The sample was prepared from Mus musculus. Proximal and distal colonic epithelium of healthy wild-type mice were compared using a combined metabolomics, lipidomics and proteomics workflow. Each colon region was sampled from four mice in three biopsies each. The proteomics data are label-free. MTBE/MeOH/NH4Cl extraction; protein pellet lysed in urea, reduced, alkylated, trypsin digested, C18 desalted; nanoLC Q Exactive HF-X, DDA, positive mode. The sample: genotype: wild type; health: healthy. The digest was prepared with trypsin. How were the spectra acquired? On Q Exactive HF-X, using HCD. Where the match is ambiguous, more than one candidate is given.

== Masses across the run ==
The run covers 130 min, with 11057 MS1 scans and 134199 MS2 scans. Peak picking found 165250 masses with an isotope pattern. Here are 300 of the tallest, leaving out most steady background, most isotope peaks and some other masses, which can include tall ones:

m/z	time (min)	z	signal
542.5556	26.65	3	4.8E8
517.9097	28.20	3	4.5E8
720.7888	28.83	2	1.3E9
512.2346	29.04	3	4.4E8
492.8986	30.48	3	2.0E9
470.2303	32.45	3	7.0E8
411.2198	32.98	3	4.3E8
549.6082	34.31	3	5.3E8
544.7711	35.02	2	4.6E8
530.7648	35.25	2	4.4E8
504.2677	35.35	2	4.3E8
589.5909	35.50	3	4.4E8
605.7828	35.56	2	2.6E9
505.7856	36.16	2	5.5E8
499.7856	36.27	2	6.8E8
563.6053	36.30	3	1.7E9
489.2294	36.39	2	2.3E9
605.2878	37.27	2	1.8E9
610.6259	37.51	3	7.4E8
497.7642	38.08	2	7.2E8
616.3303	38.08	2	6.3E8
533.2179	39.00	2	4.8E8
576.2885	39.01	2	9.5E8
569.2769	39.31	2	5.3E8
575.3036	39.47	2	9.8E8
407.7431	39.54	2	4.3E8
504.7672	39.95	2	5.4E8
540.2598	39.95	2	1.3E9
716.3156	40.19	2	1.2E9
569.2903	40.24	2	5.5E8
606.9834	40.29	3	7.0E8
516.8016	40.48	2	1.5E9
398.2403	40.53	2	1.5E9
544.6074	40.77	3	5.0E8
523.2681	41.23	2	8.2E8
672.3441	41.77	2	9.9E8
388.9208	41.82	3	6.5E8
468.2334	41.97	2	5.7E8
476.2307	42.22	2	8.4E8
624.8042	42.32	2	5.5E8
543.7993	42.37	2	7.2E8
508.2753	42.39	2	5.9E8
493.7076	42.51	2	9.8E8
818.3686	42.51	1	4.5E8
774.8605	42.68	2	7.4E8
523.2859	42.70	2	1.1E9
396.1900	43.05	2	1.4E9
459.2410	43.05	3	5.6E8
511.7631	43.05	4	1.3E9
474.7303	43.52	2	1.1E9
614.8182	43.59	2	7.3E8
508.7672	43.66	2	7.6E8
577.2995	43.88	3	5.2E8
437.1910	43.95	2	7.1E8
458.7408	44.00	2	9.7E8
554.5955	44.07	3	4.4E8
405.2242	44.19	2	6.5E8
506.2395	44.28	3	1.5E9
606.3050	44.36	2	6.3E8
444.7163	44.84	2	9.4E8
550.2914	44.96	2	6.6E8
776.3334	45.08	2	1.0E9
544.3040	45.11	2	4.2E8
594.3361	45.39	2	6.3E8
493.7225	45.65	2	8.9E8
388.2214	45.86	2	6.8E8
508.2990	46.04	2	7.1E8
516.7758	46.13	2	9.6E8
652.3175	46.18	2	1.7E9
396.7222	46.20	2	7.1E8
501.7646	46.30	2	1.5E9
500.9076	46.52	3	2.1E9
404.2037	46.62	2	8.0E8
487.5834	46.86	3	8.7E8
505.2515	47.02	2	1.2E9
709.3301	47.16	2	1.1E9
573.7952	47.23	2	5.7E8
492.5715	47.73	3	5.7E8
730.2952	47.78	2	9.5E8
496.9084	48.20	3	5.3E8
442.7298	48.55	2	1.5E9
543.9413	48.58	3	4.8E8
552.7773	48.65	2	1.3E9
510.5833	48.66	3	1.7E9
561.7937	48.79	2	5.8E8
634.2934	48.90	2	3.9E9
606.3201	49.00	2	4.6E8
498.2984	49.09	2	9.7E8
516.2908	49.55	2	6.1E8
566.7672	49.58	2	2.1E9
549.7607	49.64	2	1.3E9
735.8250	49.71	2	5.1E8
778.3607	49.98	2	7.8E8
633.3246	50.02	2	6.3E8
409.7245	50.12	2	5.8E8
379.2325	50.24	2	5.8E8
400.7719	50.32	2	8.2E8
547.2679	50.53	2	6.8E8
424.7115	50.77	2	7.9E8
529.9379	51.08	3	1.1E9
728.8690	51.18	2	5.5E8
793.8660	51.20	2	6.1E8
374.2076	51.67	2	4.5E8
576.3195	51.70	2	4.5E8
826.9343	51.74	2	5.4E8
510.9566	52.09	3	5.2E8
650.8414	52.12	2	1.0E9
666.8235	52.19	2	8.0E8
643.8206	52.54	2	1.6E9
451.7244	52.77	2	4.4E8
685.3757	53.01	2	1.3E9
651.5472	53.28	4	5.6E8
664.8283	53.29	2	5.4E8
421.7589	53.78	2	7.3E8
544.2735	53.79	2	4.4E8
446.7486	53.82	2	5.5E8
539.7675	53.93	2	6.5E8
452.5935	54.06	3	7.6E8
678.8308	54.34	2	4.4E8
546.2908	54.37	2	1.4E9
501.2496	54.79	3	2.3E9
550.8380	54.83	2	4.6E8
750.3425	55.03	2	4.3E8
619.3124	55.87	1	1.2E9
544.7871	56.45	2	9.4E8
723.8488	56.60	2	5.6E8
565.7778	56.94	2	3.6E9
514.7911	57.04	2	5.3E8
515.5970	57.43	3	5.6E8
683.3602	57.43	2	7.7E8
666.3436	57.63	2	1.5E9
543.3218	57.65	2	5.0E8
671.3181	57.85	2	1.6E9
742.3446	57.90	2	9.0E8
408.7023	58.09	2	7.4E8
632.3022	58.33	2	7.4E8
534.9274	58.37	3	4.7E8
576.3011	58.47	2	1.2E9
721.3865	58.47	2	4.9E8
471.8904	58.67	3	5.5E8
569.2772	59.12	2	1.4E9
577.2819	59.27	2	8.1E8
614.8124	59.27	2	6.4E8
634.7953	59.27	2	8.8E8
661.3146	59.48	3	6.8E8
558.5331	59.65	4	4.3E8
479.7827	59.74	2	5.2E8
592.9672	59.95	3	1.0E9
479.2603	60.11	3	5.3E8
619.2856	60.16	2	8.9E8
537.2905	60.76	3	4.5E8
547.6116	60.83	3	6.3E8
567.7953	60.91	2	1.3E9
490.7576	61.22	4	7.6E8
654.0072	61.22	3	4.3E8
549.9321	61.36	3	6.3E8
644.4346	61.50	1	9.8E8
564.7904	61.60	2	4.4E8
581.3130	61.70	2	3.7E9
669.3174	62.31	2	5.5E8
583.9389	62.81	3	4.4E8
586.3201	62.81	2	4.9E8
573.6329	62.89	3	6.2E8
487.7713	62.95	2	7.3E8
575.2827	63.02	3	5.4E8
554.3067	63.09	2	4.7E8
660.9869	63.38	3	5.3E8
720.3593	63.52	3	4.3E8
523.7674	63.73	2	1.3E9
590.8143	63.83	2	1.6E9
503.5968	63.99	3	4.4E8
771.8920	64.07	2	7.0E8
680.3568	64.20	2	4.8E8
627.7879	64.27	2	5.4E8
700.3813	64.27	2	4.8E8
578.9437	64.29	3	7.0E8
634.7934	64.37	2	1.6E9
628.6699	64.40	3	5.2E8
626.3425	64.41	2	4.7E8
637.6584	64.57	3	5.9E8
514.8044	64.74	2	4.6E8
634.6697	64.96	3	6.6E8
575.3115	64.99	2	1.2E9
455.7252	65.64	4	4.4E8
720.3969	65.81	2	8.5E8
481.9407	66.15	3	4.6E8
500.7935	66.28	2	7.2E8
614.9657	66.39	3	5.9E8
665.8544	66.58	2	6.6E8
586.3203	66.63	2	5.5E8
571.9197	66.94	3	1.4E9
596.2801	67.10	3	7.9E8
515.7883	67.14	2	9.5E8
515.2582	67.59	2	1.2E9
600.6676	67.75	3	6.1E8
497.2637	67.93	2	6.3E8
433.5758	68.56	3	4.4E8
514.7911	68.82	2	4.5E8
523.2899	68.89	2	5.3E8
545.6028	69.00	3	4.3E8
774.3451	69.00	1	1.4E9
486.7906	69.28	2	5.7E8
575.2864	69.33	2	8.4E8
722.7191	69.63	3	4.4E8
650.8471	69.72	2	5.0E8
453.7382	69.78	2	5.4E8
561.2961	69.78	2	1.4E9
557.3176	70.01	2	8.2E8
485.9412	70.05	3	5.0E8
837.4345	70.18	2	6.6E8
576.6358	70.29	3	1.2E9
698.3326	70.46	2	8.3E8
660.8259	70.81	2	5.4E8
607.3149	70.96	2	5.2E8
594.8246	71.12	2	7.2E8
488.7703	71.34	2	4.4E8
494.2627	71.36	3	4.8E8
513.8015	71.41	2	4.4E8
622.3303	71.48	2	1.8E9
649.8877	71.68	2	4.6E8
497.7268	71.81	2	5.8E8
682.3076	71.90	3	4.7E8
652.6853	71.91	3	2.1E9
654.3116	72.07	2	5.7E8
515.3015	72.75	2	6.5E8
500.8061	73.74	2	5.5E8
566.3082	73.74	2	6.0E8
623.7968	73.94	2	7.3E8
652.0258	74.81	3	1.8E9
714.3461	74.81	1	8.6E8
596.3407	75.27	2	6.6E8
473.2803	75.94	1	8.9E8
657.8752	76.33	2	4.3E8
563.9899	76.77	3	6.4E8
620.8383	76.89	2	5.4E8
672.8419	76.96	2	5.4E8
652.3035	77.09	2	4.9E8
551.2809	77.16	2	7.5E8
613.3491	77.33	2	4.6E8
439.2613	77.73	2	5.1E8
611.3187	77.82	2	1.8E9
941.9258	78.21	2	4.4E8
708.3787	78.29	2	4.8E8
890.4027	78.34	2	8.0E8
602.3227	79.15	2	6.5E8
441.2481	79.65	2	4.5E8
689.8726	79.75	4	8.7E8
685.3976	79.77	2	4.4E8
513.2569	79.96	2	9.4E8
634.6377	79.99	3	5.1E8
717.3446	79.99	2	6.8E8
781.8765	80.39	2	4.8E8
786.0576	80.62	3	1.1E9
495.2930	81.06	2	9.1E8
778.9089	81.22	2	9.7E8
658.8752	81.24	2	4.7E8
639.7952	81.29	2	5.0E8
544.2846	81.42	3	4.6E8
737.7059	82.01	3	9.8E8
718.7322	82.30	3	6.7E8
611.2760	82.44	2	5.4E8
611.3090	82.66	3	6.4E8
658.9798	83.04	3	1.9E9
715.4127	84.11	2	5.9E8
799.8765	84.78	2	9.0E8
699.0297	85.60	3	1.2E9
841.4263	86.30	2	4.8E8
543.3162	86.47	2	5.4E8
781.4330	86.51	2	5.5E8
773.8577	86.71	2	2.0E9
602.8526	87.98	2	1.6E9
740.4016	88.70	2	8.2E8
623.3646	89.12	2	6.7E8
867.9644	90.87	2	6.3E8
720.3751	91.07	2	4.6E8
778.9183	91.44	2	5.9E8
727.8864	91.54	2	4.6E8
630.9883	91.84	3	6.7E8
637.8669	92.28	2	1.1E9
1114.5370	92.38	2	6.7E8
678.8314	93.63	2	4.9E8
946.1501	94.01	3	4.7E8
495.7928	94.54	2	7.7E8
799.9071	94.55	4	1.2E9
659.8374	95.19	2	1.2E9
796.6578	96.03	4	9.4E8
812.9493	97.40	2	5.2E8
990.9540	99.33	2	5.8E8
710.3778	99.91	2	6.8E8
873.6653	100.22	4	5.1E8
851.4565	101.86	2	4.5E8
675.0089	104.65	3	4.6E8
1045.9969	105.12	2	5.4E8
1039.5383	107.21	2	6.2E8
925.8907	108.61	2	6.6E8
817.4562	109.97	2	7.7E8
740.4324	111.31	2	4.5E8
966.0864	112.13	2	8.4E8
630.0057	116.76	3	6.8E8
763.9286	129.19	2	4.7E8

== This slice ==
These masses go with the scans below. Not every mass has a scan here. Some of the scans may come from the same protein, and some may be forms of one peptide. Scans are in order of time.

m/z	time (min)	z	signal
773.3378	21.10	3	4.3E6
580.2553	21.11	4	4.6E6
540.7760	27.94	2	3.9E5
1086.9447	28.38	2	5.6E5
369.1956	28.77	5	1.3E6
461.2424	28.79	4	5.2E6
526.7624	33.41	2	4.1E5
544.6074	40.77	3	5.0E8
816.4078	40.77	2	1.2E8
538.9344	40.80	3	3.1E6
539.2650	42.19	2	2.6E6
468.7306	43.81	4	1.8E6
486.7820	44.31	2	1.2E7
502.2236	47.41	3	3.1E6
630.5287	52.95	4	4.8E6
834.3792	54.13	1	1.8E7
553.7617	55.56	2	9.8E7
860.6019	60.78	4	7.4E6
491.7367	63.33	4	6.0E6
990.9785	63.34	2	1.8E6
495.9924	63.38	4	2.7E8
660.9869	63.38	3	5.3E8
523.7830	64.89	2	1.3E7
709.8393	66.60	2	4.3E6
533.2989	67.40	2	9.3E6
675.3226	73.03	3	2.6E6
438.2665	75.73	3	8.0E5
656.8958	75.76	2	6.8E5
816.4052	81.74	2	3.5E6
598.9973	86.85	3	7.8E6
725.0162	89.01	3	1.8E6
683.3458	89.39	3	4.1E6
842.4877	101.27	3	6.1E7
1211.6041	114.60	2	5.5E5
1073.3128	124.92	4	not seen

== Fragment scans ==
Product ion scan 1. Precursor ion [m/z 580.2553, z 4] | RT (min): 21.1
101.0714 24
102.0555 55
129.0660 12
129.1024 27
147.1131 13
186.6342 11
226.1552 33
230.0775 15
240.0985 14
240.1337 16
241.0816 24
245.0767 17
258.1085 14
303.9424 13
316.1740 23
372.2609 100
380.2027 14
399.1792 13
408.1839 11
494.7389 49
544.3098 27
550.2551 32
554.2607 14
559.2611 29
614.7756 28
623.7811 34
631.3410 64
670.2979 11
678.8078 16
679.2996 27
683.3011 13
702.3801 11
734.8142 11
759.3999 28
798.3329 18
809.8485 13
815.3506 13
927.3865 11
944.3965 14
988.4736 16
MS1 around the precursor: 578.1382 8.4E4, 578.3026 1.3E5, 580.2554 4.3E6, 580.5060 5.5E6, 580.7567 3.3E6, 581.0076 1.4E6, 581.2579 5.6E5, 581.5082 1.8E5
Peptide matches: {"QKANEEDEQEEGGDGASGDPKK": "99%"}
Protein: 28 kDa heat- and acid-stable phosphoprotein (Pdap1, Q3UHX2)
Ion assignments: y3 (372.2609), y6 (631.3410), E immonium (102.0555), y11++ (494.7389), y13++ (623.7811), PK internal (226.1552), y12-H2O++ (550.2551), y12++ (559.2611), y13-H2O++ (614.7756), y8 (759.3999), y14-NH3++ (679.2996), y5 (544.3098), y1-H2O (129.1024), a1 (101.0714), y6++ (316.1740), b7-NH3 (798.3329), ED internal (245.0767), b2-NH3 (240.1337), y11 (988.4736), y14-H2O++ (678.8078), GGD internal (230.0775), EQ-H2O internal (240.0985), b8 (944.3965), y8++ (380.2027), b5-NH3 (554.2607), EQ internal (258.1085), y1 (147.1131), b7 (815.3506), b7-H2O++ (399.1792), y16++ (809.8485), b6-NH3 (683.3011), GA internal (129.0660), b7++ (408.1839), y3++ (186.6342), y7 (702.3801)

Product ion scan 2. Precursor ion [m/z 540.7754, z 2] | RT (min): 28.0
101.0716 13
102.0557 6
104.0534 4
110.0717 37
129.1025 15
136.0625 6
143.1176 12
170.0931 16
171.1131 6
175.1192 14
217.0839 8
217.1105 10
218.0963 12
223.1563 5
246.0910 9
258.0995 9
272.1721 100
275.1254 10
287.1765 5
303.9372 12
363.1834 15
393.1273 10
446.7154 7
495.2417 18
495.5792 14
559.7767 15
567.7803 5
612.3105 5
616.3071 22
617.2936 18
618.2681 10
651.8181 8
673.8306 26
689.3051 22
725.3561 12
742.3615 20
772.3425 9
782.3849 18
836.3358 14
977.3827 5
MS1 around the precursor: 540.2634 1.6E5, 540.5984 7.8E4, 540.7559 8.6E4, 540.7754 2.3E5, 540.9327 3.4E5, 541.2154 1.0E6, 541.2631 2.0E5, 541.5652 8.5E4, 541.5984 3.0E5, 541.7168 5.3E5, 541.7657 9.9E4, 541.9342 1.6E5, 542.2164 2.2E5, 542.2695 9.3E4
Peptide matches: no reliable match

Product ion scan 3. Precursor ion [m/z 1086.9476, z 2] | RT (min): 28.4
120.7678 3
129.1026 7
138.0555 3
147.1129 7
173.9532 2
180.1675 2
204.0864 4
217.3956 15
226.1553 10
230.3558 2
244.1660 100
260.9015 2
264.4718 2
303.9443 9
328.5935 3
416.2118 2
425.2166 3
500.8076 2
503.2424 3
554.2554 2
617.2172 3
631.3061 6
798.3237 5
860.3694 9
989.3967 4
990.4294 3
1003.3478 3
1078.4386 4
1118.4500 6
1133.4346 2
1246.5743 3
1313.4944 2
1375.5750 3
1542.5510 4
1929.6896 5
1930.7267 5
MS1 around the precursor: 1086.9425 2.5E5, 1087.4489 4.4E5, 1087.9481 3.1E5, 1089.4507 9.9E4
Peptide matches: {"(-17.03)-QKANEEDEQEEGGDGASGDPK": "99%"}
Protein: 28 kDa heat- and acid-stable phosphoprotein (Pdap1, Q3UHX2)
Ion assignments: y2 (244.1660), y2-H2O (226.1553), y10 (860.3694), y1-H2O (129.1026), y1 (147.1129), y7 (631.3061), y12 (1118.4500), b19 (1929.6896), b7 (798.3237), precursor-NH3++ (1078.4386), y14 (1375.5750), y5 (503.2424), b4 (425.2166), y4 (416.2118), b5 (554.2554), b11 (1313.4944)

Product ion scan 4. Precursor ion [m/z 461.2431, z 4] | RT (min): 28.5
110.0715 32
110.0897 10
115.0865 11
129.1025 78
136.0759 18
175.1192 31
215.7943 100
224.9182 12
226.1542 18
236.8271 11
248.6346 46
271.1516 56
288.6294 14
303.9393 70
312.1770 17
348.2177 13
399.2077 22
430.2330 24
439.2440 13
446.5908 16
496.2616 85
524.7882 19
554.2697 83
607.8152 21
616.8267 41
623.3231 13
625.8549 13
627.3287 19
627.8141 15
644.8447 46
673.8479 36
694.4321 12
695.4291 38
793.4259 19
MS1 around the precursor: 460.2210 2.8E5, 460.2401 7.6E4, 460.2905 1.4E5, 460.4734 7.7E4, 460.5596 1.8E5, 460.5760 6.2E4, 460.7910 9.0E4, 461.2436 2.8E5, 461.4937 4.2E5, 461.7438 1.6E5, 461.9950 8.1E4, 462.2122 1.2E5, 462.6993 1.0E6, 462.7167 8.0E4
Peptide matches: {"RNPADPQRIPSNPSHR": "99%"}
Protein: EGF-containing fibulin-like extracellular matrix protein 1 (Efemp1, Q8BPB5)
Ion assignments: y4 (496.2616), b5 (554.2697), b2 (271.1516), y11++ (644.8447), y4++ (248.6346), b11++ (616.8267), b12++ (673.8479), H immonium (110.0715), y1 (175.1192), y11+++ (430.2330), y3 (399.2077), b11-H2O++ (607.8152), b9++ (524.7882), y2 (312.1770), b4 (439.2440)

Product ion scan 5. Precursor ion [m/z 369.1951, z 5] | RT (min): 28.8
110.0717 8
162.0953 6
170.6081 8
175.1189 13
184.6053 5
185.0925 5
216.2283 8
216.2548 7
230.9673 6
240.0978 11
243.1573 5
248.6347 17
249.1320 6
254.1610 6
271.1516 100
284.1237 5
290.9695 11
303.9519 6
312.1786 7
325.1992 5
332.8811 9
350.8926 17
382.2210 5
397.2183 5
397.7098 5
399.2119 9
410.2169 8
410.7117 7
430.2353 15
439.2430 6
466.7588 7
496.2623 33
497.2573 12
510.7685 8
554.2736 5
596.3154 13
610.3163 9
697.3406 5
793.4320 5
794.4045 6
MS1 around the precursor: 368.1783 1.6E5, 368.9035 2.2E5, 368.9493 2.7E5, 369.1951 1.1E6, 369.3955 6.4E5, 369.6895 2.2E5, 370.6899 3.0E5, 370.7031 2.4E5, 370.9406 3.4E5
Same neutral mass as scan 4, at another charge and at about the same time. The peaks in common include scan 4's b4, b5, y1, y2, y3, y4, y4++ and y11+++.
Peptide matches: {"RNPADPQRIPSNPSHR": "99%"}
Protein: EGF-containing fibulin-like extracellular matrix protein 1 (Efemp1, Q8BPB5)
Ion assignments: b2 (271.1516), y4 (496.2623), y4++ (248.6347), y11+++ (430.2353), y1 (175.1189), y10++ (596.3154), y5 (610.3163), y3 (399.2119), H immonium (110.0717), y2 (312.1786), b4 (439.2430), y7 (794.4045), b5 (554.2736), b3++ (184.6053), PAD internal (284.1237), PS internal (185.0925), PQR internal (382.2210), y6 (697.3406), a2 (243.1573)

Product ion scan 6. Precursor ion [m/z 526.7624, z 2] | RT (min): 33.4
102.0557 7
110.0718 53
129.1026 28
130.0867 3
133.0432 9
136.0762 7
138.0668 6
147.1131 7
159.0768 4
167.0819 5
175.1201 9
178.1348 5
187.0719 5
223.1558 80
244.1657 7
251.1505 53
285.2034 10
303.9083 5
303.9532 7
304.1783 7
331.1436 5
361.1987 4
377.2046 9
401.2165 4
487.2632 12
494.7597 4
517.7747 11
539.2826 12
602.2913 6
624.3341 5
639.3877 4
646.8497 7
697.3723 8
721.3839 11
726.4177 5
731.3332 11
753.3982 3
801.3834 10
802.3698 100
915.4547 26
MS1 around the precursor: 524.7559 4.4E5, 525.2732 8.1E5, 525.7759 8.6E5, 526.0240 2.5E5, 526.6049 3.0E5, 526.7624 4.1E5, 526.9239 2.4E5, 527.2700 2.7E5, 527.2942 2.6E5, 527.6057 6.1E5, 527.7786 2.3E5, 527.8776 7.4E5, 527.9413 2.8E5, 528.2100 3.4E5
Peptide matches: {"HIAEDS(-18.01)DRK": "50%", "HIAEDSD(-18.01)RK": "30%"}
Protein: Tropomyosin beta chain (Tpm2, P58774)
Ion assignments (best match): y7 (802.3698), a2 (223.1558), H immonium (110.0718), b2 (251.1505), y1-H2O (129.1026), y8 (915.4547), y4 (487.2632), y6 (731.3332), y2-H2O (285.2034), y1 (147.1131), b3-H2O (304.1783), E immonium (102.0557), y5 (602.2913), y3-NH3 (401.2165), y1-NH3 (130.0867)

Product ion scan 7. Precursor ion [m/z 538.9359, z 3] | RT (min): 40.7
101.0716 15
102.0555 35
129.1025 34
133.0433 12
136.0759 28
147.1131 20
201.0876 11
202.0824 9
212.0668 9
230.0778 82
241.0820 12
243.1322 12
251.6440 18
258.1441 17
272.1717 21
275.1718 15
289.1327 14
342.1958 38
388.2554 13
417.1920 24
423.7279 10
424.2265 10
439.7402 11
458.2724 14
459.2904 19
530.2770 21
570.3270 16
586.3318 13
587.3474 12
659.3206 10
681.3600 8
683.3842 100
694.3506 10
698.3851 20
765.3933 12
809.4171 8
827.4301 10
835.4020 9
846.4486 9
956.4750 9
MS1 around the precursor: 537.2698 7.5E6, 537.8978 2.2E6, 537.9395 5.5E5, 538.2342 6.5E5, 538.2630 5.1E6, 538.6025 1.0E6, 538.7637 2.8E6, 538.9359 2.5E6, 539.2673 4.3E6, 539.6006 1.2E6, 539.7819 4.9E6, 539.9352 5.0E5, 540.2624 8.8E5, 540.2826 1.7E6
Peptide matches: {"C(+57.02)KQLEEEQ(-17.03)QALQK": "30%", "C(+57.02)KQLEEEQQ(-17.03)ALQK": "5%"}
Protein: Tropomyosin beta chain (Tpm2, P58774), if the peptide is right
Ion assignments (best match): E immonium (102.0555), y1-H2O (129.1025), b3 (417.1920), b4 (530.2770), y6 (698.3851), y1 (147.1131), y4 (459.2904), y2-NH3 (258.1441), y5-NH3 (570.3270), y2 (275.1718), Q immonium (101.0716), b2 (289.1327), y3 (388.2554), y5 (587.3474), a1 (133.0433), b5 (659.3206), y7 (827.4301), y8 (956.4750), y6-NH3 (681.3600), y7-H2O (809.4171)

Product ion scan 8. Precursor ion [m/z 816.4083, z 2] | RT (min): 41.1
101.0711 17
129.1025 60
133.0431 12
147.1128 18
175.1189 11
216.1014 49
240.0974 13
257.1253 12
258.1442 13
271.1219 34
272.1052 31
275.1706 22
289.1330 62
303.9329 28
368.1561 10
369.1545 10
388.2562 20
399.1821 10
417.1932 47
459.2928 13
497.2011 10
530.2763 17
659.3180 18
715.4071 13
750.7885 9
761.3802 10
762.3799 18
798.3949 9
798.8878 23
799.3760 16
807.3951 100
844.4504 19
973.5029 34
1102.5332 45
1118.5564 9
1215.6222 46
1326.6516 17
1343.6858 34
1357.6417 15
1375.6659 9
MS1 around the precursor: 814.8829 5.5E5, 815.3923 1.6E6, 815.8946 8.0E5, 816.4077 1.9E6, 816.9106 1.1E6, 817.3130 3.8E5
Peptide matches: {"C(+57.02)KQLEEEQQALQK": "99%"}
Protein: Tropomyosin beta chain (Tpm2, P58774)
Ion assignments: precursor-H2O++ (807.3951), b2 (289.1330), y1-H2O (129.1025), b3 (417.1932), y10 (1215.6222), y9 (1102.5332), y8 (973.5029), y11 (1343.6858), b2-H2O (271.1219), b2-NH3 (272.1052), y2 (275.1706), y3 (388.2562), y7 (844.4504), b5 (659.3180), y1 (147.1128), y11-NH3 (1326.6516), b4 (530.2763), Q immonium (101.0711), b11 (1357.6417), y4 (459.2928), y2-NH3 (258.1442), y6 (715.4071), QQ internal (257.1253), a1 (133.0431), b3-H2O (399.1821)

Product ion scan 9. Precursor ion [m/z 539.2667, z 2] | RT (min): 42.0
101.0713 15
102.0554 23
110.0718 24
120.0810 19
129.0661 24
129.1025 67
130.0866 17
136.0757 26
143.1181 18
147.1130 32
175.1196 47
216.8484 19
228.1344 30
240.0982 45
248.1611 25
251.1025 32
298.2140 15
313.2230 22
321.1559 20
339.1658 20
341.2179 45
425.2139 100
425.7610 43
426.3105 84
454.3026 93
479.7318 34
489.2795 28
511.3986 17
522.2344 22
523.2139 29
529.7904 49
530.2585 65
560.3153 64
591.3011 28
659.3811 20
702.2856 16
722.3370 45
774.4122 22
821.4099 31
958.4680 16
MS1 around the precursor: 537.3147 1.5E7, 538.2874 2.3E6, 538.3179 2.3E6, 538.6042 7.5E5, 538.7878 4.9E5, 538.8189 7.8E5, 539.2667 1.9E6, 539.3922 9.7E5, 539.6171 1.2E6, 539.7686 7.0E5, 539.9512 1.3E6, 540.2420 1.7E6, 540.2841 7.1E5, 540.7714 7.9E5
Peptide matches: {"QQVMDEVTK": "99%"}
Protein: Mitochondrial calcium uniporter regulator 1 (Mcur1, Q9CXD6)
Ion assignments: y1-H2O (129.1025), precursor-H2O++ (530.2585), b2-NH3 (240.0982), y6 (722.3370), y1 (147.1130), y7 (821.4099), y5 (591.3011), y2 (248.1611), E immonium (102.0554), b3-NH3 (339.1658), y1-NH3 (130.0866), a1 (101.0713)

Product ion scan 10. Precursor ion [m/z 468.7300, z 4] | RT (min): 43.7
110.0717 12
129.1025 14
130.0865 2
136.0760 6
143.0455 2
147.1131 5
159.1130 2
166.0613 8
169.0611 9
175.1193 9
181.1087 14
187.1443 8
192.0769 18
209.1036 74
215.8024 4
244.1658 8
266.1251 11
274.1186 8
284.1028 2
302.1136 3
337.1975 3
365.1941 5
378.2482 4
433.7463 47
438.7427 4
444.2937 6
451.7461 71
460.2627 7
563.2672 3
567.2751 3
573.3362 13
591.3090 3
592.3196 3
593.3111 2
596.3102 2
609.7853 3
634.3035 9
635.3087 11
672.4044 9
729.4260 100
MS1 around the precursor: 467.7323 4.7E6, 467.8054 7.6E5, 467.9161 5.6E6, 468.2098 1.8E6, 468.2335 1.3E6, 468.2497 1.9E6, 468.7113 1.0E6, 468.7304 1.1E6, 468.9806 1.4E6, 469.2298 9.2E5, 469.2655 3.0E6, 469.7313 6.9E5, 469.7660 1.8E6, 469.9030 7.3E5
Peptide matches: {"TLKEAC(+57.02)DQHGPDIYPK": "60%"}
Protein: Oxygen-dependent coproporphyrinogen-III oxidase, mitochondrial (Cpox, P36552), if the peptide is right
Ion assignments: y1-H2O (129.1025), H immonium (110.0717), a2 (187.1443), y2 (244.1658), Y immonium (136.0760), y1 (147.1131), y1-NH3 (130.0865)

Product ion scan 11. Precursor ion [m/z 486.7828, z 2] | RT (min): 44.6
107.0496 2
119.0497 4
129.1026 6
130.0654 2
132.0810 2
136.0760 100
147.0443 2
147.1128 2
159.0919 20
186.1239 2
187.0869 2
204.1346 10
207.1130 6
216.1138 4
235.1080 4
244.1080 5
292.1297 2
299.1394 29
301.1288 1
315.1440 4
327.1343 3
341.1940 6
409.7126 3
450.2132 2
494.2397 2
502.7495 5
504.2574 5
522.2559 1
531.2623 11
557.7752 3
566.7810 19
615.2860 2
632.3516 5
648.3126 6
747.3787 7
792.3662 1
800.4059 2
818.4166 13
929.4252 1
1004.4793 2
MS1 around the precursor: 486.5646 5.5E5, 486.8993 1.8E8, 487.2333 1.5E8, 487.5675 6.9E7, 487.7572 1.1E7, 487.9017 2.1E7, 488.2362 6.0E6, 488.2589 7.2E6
Peptide matches: no reliable match
Seems to contain ions of: YYAGWADKYHGK/3 at m/z 486.90, with y1 (147.1128), y2 (204.1346), b2 (327.1343), y3 (341.1940), y4 (504.2574), y5 (632.3516), y6 (747.3787), y7 (818.4166)

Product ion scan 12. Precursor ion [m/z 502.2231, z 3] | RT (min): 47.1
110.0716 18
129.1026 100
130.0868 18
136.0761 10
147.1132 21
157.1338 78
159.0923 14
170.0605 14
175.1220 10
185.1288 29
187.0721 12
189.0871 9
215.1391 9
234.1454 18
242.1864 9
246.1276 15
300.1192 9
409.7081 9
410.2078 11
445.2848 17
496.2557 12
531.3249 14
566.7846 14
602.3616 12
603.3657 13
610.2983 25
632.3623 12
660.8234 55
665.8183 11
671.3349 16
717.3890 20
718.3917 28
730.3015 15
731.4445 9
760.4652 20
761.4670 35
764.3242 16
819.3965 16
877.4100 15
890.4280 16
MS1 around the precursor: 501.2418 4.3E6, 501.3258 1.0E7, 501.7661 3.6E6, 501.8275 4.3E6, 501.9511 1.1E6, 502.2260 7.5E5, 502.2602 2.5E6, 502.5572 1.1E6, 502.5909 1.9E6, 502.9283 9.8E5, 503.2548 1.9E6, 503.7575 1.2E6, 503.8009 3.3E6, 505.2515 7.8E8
Peptide matches: {"WEYMHSPPENSK": "90%"}
Protein: Oxygen-dependent coproporphyrinogen-III oxidase, mitochondrial (Cpox, P36552)
Ion assignments: y1-H2O (129.1026), y1 (147.1132), y1-NH3 (130.0868), y2 (234.1454), H immonium (110.0716), y6 (671.3349), y8-H2O (877.4100), W immonium (159.0923), Y immonium (136.0761)

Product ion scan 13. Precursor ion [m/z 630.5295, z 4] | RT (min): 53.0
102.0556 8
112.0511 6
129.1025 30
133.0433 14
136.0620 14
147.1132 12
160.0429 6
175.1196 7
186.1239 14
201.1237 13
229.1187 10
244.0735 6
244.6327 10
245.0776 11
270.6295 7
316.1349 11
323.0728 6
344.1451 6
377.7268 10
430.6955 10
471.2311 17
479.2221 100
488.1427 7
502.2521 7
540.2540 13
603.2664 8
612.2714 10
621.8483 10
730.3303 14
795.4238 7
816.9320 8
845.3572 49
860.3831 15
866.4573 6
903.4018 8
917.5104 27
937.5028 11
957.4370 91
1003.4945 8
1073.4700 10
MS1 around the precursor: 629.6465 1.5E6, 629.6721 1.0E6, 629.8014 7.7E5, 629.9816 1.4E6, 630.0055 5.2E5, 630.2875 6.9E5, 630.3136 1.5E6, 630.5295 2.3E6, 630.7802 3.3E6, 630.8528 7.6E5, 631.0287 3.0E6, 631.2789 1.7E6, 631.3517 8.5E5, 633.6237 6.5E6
Peptide matches: {"RGEQC(+57.02)VDIDEC(+57.02)TVPPYC(+57.02)HQR": "90%"}
Protein: EGF-containing fibulin-like extracellular matrix protein 1 (Efemp1, Q8BPB5)
Ion assignments: y7++ (479.2221), y7 (957.4370), b7 (845.3572), b4 (471.2311), y6 (860.3831), C(cam) immonium (133.0433), b6 (730.3303), TV internal (201.1237), b5++ (316.1349), DE internal (245.0776), DI internal (229.1187), y6++ (430.6955), b9 (1073.4700), E immonium (102.0556), y1 (175.1196), DID internal (344.1451)

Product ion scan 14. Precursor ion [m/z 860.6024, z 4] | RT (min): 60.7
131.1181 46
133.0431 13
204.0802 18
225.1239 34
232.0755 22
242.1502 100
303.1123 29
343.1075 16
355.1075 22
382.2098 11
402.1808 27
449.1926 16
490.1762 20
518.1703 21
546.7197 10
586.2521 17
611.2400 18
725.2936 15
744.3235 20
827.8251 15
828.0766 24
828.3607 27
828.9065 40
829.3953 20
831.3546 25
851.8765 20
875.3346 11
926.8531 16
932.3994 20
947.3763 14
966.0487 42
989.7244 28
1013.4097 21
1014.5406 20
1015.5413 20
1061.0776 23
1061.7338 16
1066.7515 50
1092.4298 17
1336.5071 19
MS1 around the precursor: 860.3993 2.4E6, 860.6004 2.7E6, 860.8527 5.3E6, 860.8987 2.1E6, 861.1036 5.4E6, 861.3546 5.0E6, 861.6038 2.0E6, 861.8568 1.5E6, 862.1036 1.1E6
Peptide matches: {"IQC(+57.02)AAGYEQSEHNVC(+57.02)QDIDEC(+57.02)TSGTHNC(+57.02)R": "99%"}
Protein: EGF-containing fibulin-like extracellular matrix protein 1 (Efemp1, Q8BPB5)
Ion assignments: b2 (242.1502), y27+++ (1066.7515), y24+++ (966.0487), b2-NH3 (225.1239), C(+57.02)AA internal (303.1123), y25+++ (989.7244), b3 (402.1808), y7 (831.3546), C(+57.02)A internal (232.0755), y26+++ (1013.4097), y8 (932.3994), y6 (744.3235), y11 (1336.5071), y10++ (611.2400), C(+57.02)A-CO internal (204.0802), y9 (1092.4298), y4 (586.2521), y15++ (926.8531), y3 (449.1926), y12++ (725.2936), C(cam) immonium (133.0431), y9++ (546.7197)

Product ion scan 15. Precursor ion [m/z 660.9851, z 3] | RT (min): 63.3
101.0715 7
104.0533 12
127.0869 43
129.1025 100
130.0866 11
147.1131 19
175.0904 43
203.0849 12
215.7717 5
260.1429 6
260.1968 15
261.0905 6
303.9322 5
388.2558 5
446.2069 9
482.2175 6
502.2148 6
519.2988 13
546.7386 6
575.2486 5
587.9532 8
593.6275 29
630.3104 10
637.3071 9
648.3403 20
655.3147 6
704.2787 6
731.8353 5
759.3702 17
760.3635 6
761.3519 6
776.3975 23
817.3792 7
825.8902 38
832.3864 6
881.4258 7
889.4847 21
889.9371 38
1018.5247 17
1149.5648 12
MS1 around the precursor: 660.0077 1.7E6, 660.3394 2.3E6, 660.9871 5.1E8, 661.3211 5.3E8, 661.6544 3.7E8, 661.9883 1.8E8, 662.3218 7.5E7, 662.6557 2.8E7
Peptide matches: {"AMKDEEKMELQEMQLK": "99%"}
Protein: Tropomyosin beta chain (Tpm2, P58774)
Ion assignments: y1-H2O (129.1025), a2 (175.0904), y14++ (889.9371), y13++ (825.8902), y14+++ (593.6275), y6 (776.3975), y7 (889.4847), y5 (648.3403), y1 (147.1131), y8 (1018.5247), y6-NH3 (759.3702), y2 (260.1968), y4 (519.2988), M immonium (104.0533), y9 (1149.5648), b2 (203.0849), y1-NH3 (130.0866), y15+++ (637.3071), b4 (446.2069), y14-NH3++ (881.4258), Q immonium (101.0715), y13-NH3++ (817.3792), precursor-NH3+++ (655.3147), b9++ (546.7386), KDEE internal (502.2148), b7 (832.3864), MK internal (260.1429), ME internal (261.0905), b8++ (482.2175), y3 (388.2558), b12++ (731.8353), b5 (575.2486)

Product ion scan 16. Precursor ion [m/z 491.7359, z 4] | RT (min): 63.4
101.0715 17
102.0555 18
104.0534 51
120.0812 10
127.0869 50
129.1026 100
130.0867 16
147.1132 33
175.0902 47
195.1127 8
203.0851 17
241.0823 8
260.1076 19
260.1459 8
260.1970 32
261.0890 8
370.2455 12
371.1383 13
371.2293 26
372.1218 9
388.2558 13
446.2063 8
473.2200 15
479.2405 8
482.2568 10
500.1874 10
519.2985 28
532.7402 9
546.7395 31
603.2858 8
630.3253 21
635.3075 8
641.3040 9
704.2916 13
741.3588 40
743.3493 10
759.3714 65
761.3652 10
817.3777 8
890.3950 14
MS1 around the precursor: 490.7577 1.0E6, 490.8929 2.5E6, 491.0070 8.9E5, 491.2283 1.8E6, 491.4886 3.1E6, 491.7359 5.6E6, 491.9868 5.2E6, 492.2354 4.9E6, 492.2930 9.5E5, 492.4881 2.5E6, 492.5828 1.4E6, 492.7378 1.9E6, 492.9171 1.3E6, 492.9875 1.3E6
Against scan 15, the neutral mass is about 17.02 Da lighter. Shared peaks include scan 15's b2, b4, b9++, y1, y2, y3 and y4. Moved by the same mass, divided by the ion's charge: that scan's y6 to 759.3714, y13++ to 817.3777.
Peptide matches: {"AMKDEEKMELQ(-17.03)EMQLK": "75%"}
Protein: Tropomyosin beta chain (Tpm2, P58774), if the peptide is right
Ion assignments: y1-H2O (129.1026), y6 (759.3714), M immonium (104.0534), a2 (175.0902), y6-H2O (741.3588), y1 (147.1132), y2 (260.1970), b9++ (546.7395), y4 (519.2985), y3-NH3 (371.2293), y5-H2O (630.3253), MQ internal (260.1076), E immonium (102.0555), Q immonium (101.0715), b2 (203.0851), y1-NH3 (130.0867), y3 (388.2558), b6 (704.2916), y3-H2O (370.2455), Q(-17.03)EM internal (372.1218), Q(-17.03)E internal (241.0823), b4 (446.2063), b10++ (603.2858), ME internal (261.0890), y13++ (817.3777)

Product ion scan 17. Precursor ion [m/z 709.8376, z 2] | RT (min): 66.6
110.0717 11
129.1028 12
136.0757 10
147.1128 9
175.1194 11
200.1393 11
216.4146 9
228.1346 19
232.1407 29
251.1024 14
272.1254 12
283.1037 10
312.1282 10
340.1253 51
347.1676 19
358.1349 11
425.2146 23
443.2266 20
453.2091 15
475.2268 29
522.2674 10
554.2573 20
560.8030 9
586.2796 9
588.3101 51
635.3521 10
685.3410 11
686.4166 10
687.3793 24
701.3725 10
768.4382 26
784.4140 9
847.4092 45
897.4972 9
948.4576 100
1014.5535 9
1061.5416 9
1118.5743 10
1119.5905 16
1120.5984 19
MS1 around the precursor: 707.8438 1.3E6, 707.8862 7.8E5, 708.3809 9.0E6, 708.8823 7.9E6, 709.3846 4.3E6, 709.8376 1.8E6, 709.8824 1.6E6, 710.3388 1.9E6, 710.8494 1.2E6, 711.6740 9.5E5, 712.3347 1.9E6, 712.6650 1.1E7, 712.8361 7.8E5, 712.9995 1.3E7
Peptide matches: {"EGGGGITC(+57.02)VLQDGR": "99%"}
Protein: Oxygen-dependent coproporphyrinogen-III oxidase, mitochondrial (Cpox, P36552)
Ion assignments: y8 (948.4576), y5 (588.3101), b5-H2O (340.1253), y7 (847.4092), y4 (475.2268), y2 (232.1407), y6 (687.3793), b7-H2O (554.2573), y3 (347.1676), GGI internal (228.1346), b6-H2O (453.2091), y1 (175.1194), b5 (358.1349), y9-H2O++ (522.2674), b4-H2O (283.1037), y9 (1061.5416)

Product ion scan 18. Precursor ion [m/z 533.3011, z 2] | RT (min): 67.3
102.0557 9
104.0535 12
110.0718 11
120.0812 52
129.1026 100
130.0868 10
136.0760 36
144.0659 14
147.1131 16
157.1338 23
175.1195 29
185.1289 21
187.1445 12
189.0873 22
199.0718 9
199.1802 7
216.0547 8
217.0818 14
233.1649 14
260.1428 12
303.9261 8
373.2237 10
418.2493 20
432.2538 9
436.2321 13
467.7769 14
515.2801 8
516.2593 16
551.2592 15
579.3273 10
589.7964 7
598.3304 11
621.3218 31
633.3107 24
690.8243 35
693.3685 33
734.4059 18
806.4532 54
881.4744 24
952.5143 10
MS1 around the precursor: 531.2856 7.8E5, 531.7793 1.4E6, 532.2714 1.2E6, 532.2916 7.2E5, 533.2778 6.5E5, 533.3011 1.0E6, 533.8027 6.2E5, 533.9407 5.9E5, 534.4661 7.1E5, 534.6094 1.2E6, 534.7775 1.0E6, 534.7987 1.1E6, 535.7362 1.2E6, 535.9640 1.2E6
Peptide matches: {"LAFLTNTTGK": "99%"}
Protein: 1-phosphatidylinositol 4,5-bisphosphate phosphodiesterase (Plcb4, Q91UZ1)
Ion assignments: y1-H2O (129.1026), F immonium (120.0812), y6 (621.3218), y8 (881.4744), a2 (157.1338), b2 (185.1289), y7 (734.4059), y1 (147.1131), y9 (952.5143), y1-NH3 (130.0868)

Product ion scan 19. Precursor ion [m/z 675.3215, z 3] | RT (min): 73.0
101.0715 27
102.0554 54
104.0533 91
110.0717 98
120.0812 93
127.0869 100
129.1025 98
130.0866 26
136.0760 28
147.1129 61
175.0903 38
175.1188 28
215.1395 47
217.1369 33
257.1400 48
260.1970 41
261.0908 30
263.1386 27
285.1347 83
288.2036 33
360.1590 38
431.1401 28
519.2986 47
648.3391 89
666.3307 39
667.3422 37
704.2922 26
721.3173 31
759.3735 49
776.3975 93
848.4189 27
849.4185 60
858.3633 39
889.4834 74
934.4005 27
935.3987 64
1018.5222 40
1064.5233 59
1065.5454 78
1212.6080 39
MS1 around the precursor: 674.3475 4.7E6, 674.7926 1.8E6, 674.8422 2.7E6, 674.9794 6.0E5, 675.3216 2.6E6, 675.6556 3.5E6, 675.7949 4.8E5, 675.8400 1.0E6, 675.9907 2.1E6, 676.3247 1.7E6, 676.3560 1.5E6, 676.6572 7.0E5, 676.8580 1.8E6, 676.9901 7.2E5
Against scan 15, this peptide measures about 43.01 Da heavier. Shared peaks include scan 15's y1, y2, y4, y5, y6, y7 and y8.
Peptide matches: {"AMKDEEK(+43.01)MELQEMQLK": "85%"}
Protein: Tropomyosin beta chain (Tpm2, P58774)
Ion assignments: y1-H2O (129.1025), y6 (776.3975), M immonium (104.0533), y5 (648.3391), y7 (889.4834), y1 (147.1129), E immonium (102.0554), y6-NH3 (759.3735), y4 (519.2986), y2 (260.1970), y8 (1018.5222), b7-NH3 (858.3633), a2 (175.0903), Q immonium (101.0715), b6 (704.2922), y1-NH3 (130.0866)

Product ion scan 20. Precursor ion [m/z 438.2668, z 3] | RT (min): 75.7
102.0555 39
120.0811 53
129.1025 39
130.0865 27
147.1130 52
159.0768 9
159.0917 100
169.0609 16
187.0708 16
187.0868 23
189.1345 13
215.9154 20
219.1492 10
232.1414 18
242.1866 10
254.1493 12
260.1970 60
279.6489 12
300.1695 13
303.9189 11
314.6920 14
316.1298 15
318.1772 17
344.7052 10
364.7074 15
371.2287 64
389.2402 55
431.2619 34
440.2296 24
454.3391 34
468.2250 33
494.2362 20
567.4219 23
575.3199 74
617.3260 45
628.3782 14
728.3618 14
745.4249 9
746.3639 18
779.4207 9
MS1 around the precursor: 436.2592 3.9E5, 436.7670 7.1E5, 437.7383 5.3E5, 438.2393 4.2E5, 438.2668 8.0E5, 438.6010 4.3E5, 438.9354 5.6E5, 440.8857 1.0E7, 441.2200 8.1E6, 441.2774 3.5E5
Peptide matches: {"KLVILEGELER(+14.02)": "85%", "KLVILEGELE(+14.02)R": "5%"}
Protein: Tropomyosin beta chain (Tpm2, P58774)
Ion assignments (best match): y5 (617.3260), E immonium (102.0555), b4 (454.3391), y3 (431.2619), b5 (567.4219), y6 (746.3639), y2 (318.1772), y6-H2O (728.3618), y1 (189.1345), y2-H2O (300.1695), b2 (242.1866)

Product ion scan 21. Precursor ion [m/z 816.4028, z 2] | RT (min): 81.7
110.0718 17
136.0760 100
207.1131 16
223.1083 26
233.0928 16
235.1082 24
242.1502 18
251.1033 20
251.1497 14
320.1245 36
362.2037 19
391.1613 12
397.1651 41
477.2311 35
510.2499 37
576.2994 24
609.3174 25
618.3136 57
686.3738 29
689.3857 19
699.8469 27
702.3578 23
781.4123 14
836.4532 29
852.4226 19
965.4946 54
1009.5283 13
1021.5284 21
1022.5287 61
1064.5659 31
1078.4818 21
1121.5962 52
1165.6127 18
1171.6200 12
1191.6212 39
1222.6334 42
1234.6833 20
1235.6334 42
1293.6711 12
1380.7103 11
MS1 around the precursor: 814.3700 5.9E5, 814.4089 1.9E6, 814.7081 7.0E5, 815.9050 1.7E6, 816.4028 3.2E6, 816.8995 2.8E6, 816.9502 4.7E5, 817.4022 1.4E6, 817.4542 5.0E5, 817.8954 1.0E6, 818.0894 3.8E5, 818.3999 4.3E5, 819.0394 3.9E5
Peptide matches: {"LQQALTDAENEIMR": "60%"}
Protein: Thyroid hormone receptor interactor 11 (Trip11, B2RY51), if the peptide is right
Ion assignments: y9 (1078.4818), b2 (242.1502)
Probable second peptide in the scan: VC(+57.02)HLVGINVTDFTR/2 at m/z 815.92, with b3 (397.1651), b4 (510.2499), b5 (609.3174), y7 (852.4226), y9 (1022.5287), y10 (1121.5962), y11 (1234.6833)

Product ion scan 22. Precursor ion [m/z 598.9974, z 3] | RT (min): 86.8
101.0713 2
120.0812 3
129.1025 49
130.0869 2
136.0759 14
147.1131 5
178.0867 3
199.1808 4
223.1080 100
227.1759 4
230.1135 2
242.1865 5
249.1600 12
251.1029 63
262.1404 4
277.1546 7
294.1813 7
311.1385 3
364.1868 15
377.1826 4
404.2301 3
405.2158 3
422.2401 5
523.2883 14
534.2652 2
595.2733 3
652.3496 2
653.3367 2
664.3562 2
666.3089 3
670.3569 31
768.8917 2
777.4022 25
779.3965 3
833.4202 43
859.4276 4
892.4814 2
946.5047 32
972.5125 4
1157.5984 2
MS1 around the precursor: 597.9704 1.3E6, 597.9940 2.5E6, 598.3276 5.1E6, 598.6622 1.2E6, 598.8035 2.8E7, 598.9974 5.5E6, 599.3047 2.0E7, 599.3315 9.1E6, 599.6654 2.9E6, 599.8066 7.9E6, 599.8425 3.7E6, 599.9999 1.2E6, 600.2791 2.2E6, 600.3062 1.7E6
Peptide matches: {"LKPEGLHQLLAGFEDK": "90%"}
Protein: Inosine triphosphate pyrophosphatase (Itpa, Q9D892)
Ion assignments: y1-H2O (129.1025), y14++ (777.4022), b2 (242.1865), y1 (147.1131), y2 (262.1404), y6 (666.3089), y7 (779.3965), F immonium (120.0812), y5 (595.2733), y8 (892.4814), y14-NH3++ (768.8917), y12++ (664.3562), y1-NH3 (130.0869), Q immonium (101.0713), y10 (1157.5984)
Probable second peptide in the scan: SYLYFTQFK/2 at m/z 598.80, with b2 (251.1029), y2 (294.1813), b3 (364.1868), y3 (422.2401), y4 (523.2883), y5 (670.3569), y6 (833.4202), y7 (946.5047)

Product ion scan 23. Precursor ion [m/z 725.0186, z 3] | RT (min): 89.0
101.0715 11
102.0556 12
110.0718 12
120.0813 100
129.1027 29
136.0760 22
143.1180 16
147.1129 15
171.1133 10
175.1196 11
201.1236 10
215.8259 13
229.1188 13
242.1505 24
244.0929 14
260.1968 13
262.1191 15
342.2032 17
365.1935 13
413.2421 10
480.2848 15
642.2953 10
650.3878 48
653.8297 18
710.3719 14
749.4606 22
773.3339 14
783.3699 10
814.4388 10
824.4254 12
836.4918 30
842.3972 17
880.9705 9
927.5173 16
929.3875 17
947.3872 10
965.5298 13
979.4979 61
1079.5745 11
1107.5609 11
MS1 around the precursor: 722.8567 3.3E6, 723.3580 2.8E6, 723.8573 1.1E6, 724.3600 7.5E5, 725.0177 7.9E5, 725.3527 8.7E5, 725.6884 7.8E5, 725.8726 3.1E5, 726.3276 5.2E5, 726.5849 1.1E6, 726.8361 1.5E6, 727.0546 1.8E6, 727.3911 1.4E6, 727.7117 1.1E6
Peptide matches: {"NIHYNMSSFNESVGLGYLK": "99%"}
Protein: 1-phosphatidylinositol 4,5-bisphosphate phosphodiesterase (Plcb4, Q91UZ1)
Ion assignments: F immonium (120.0813), y6 (650.3878), y8 (836.4918), y1-H2O (129.1027), Y immonium (136.0760), y7 (749.4606), b8-H2O (929.3875), GL-CO internal (143.1180), y1 (147.1129), y4 (480.2848), FN internal (262.1191), NE internal (244.0929), b6 (773.3339), y9 (965.5298), b3 (365.1935), y2 (260.1968), H immonium (110.0718), E immonium (102.0556), y10 (1079.5745), b5 (642.2953), GL internal (171.1133)

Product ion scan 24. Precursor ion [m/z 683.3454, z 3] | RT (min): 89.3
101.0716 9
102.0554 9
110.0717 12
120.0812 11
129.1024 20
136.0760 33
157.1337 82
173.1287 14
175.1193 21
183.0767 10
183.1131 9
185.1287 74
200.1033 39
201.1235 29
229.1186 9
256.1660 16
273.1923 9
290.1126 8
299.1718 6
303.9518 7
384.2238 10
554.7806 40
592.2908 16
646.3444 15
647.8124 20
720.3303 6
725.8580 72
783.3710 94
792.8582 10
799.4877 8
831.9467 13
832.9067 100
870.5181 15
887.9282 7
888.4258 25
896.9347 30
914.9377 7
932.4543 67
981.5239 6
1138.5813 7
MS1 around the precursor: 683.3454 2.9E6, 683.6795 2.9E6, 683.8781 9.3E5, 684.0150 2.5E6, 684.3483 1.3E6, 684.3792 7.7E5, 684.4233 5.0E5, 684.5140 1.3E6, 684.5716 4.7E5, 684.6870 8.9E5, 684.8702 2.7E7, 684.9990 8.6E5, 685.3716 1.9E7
Peptide matches: {"ALAQVDGVADFTVDRWER": "99%"}
Protein: Oxygen-dependent coproporphyrinogen-III oxidase, mitochondrial (Cpox, P36552)
Ion assignments: y14++ (832.9067), y13++ (783.3710), a2 (157.1337), b2 (185.1287), y12++ (725.8580), y16++ (932.4543), y8++ (554.7806), AQ internal (200.1033), y15++ (896.9347), TV internal (201.1235), y15-NH3++ (888.4258), y1 (175.1193), y10++ (647.8124), b3 (256.1660), y4 (646.3444), TV-CO internal (173.1287), F immonium (120.0812), b4 (384.2238), Q immonium (101.0716), TV-H2O internal (183.1131), E immonium (102.0554), y15-H2O++ (887.9282), AQV internal (299.1718)

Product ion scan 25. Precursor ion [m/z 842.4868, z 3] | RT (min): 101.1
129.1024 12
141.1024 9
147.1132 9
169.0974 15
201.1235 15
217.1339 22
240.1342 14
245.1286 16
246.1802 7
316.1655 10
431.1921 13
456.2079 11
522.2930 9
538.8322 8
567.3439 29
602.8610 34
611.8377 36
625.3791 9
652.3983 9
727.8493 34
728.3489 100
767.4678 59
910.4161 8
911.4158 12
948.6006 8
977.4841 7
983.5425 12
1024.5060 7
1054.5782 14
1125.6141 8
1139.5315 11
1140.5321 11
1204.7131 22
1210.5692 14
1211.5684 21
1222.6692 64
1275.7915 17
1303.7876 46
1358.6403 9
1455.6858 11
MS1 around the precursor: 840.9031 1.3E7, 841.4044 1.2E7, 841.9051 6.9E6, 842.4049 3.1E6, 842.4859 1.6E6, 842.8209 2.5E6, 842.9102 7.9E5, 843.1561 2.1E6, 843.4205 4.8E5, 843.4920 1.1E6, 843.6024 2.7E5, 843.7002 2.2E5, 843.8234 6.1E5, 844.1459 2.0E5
Peptide matches: {"GVAGALRPLLQGAVPAASEPPVLDVK": "90%"}
Protein: Cytochrome b-c1 complex subunit Rieske, mitochondrial (Uqcrfs1, Q9CR68)
Ion assignments: y12 (1222.6692), y7 (767.4678), b14 (1303.7876), y12++ (611.8377), b13++ (602.8610), b12++ (567.3439), b13 (1204.7131), a14 (1275.7915), PA internal (169.0974), PAA internal (240.1342), y10 (1054.5782), y9 (983.5425), a2 (129.1024), PAASE internal (456.2079), y1 (147.1132), PPVLD internal (522.2930), b14++ (652.3983), b7 (625.3791), PA-CO internal (141.1024), b10 (948.6006), b11++ (538.8322), y11 (1125.6141), y2 (246.1802)

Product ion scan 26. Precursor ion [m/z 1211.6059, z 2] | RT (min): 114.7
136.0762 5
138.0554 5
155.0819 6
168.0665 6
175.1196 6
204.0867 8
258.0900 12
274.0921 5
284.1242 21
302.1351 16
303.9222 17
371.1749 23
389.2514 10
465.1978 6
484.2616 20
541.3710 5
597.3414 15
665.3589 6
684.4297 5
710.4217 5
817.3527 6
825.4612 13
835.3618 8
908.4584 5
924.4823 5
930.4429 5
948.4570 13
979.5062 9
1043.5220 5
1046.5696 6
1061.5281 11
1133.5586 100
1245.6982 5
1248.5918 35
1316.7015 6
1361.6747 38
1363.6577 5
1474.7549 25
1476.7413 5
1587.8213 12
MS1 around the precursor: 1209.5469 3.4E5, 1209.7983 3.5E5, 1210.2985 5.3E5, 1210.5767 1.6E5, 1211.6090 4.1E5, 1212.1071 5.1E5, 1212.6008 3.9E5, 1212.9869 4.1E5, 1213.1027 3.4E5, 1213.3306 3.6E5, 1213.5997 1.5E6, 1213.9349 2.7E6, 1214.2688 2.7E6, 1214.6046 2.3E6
Peptide matches: {"ATEYPC(+57.02)LLILDPQNEFETLR": "99%"}
Protein: TBC1 domain family member 13 (Tbc1d13, Q8R3D1)
Ion assignments: y9 (1133.5586), y11 (1361.6747), y10 (1248.5918), y12 (1474.7549), PC(+57.02)L internal (371.1749), b3-H2O (284.1242), PC(+57.02)LL internal (484.2616), b3 (302.1351), PC(+57.02)LLI internal (597.3414), b8 (948.4570), PC(+57.02) internal (258.0900), y13 (1587.8213), b9 (1061.5281), y3 (389.2514), y16++ (979.5062), b7 (835.3618), y1 (175.1196), b4 (465.1978), b7-H2O (817.3527), b2-H2O (155.0819), y5 (665.3589), y7 (908.4584), b9-H2O (1043.5220), Y immonium (136.0762), b8-H2O (930.4429)

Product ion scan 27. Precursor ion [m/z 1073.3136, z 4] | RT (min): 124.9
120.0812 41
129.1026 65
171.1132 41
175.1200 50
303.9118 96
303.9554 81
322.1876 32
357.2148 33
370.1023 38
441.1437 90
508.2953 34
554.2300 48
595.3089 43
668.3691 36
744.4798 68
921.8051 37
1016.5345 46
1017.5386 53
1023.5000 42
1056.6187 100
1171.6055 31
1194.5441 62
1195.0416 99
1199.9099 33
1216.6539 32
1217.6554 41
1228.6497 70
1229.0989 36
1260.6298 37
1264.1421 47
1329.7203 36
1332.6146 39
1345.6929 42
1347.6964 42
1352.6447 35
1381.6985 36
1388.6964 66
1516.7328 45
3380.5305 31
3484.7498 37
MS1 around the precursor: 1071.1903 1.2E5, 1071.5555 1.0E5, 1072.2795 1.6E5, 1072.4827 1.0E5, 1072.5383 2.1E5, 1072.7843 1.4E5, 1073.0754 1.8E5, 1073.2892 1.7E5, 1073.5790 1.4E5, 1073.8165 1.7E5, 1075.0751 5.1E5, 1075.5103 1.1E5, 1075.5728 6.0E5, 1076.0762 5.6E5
Peptide matches: {"LKPEGLHQLLAGFEDKSAYALC(+57.02)TFALSTGDPSQPVLLFR": "60%"}
Protein: Inosine triphosphate pyrophosphatase (Itpa, Q9D892), if the peptide is right
Ion assignments: y9 (1056.6187), y6 (744.4798), y1 (175.1200), b24++ (1345.6929), F immonium (120.0812), y12 (1329.7203), y2 (322.1876)

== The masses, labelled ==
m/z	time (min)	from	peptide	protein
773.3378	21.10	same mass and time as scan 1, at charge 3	QKANEEDEQEEGGDGASGDPKK	Pdap1
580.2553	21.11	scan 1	QKANEEDEQEEGGDGASGDPKK	Pdap1
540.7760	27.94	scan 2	unassigned	-
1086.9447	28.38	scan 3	(-17.03)-QKANEEDEQEEGGDGASGDPK	Pdap1
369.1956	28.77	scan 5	RNPADPQRIPSNPSHR	Efemp1
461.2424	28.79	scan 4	RNPADPQRIPSNPSHR	Efemp1
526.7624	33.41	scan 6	HIAEDS(-18.01)DRK (site uncertain)	Tpm2
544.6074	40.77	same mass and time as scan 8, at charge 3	C(+57.02)KQLEEEQQALQK	Tpm2
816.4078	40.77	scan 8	C(+57.02)KQLEEEQQALQK	Tpm2
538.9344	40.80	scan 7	C(+57.02)KQLEEEQ(-17.03)QALQK (only a guess)	Tpm2, if the peptide is right
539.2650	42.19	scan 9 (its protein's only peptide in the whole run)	QQVMDEVTK	Mcur1 (rests on one peptide)
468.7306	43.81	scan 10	TLKEAC(+57.02)DQHGPDIYPK (uncertain)	Cpox, if the peptide is right
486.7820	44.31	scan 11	unassigned	-
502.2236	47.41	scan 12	WEYMHSPPENSK	Cpox
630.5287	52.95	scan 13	RGEQC(+57.02)VDIDEC(+57.02)TVPPYC(+57.02)HQR	Efemp1
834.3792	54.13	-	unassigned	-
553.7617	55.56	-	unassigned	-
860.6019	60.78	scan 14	IQC(+57.02)AAGYEQSEHNVC(+57.02)QDIDEC(+57.02)TSGTHNC(+57.02)R	Efemp1
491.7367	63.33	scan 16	AMKDEEKMELQ(-17.03)EMQLK (uncertain)	Tpm2, if the peptide is right
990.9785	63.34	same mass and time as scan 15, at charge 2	AMKDEEKMELQEMQLK	Tpm2
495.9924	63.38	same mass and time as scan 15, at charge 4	AMKDEEKMELQEMQLK	Tpm2
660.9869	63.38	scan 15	AMKDEEKMELQEMQLK	Tpm2
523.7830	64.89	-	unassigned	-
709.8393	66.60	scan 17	EGGGGITC(+57.02)VLQDGR	Cpox
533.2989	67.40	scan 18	LAFLTNTTGK	Plcb4
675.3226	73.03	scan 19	AMKDEEK(+43.01)MELQEMQLK	Tpm2
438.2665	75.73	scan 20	KLVILEGELER(+14.02) (site uncertain)	Tpm2
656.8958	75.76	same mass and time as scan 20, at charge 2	KLVILEGELER(+14.02) (site uncertain)	Tpm2
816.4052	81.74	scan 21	LQQALTDAENEIMR (uncertain)	Trip11, if the peptide is right
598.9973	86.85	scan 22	LKPEGLHQLLAGFEDK	Itpa
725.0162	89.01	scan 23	NIHYNMSSFNESVGLGYLK	Plcb4
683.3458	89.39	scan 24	ALAQVDGVADFTVDRWER	Cpox
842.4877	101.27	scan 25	GVAGALRPLLQGAVPAASEPPVLDVK	Uqcrfs1
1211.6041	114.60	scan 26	ATEYPC(+57.02)LLILDPQNEFETLR	Tbc1d13
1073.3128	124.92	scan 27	LKPEGLHQLLAGFEDKSAYALC(+57.02)TFALSTGDPSQPVLLFR (uncertain)	Itpa, if the peptide is right

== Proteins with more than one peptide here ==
- Scans 1 and 3: 2 peptides of 28 kDa heat- and acid-stable phosphoprotein (Pdap1, Q3UHX2). These scans cover residues 32-53 of its 181 residues.
- Scans 4, 5, 13 and 14: 3 peptides of EGF-containing fibulin-like extracellular matrix protein 1 (Efemp1, Q8BPB5). These scans cover residues 141-185 and 208-227 of its 493 residues.
- Scans 6, 8, 15, 19 and 20: 4 peptides of Tropomyosin beta chain (Tpm2, P58774). These scans cover residues 36-48, 134-149, 153-161 and 168-178 of its 284 residues. Scans 7 and 16 may belong here too.
- Scans 12, 17 and 24: 3 peptides of Oxygen-dependent coproporphyrinogen-III oxidase, mitochondrial (Cpox, P36552). These scans cover residues 155-172, 174-187 and 416-427 of its 443 residues. Scan 10 may belong here too.
- Scans 18 and 23: 2 peptides of 1-phosphatidylinositol 4,5-bisphosphate phosphodiesterase (Plcb4, Q91UZ1). These scans cover residues 154-163 and 587-605 of its 1175 residues.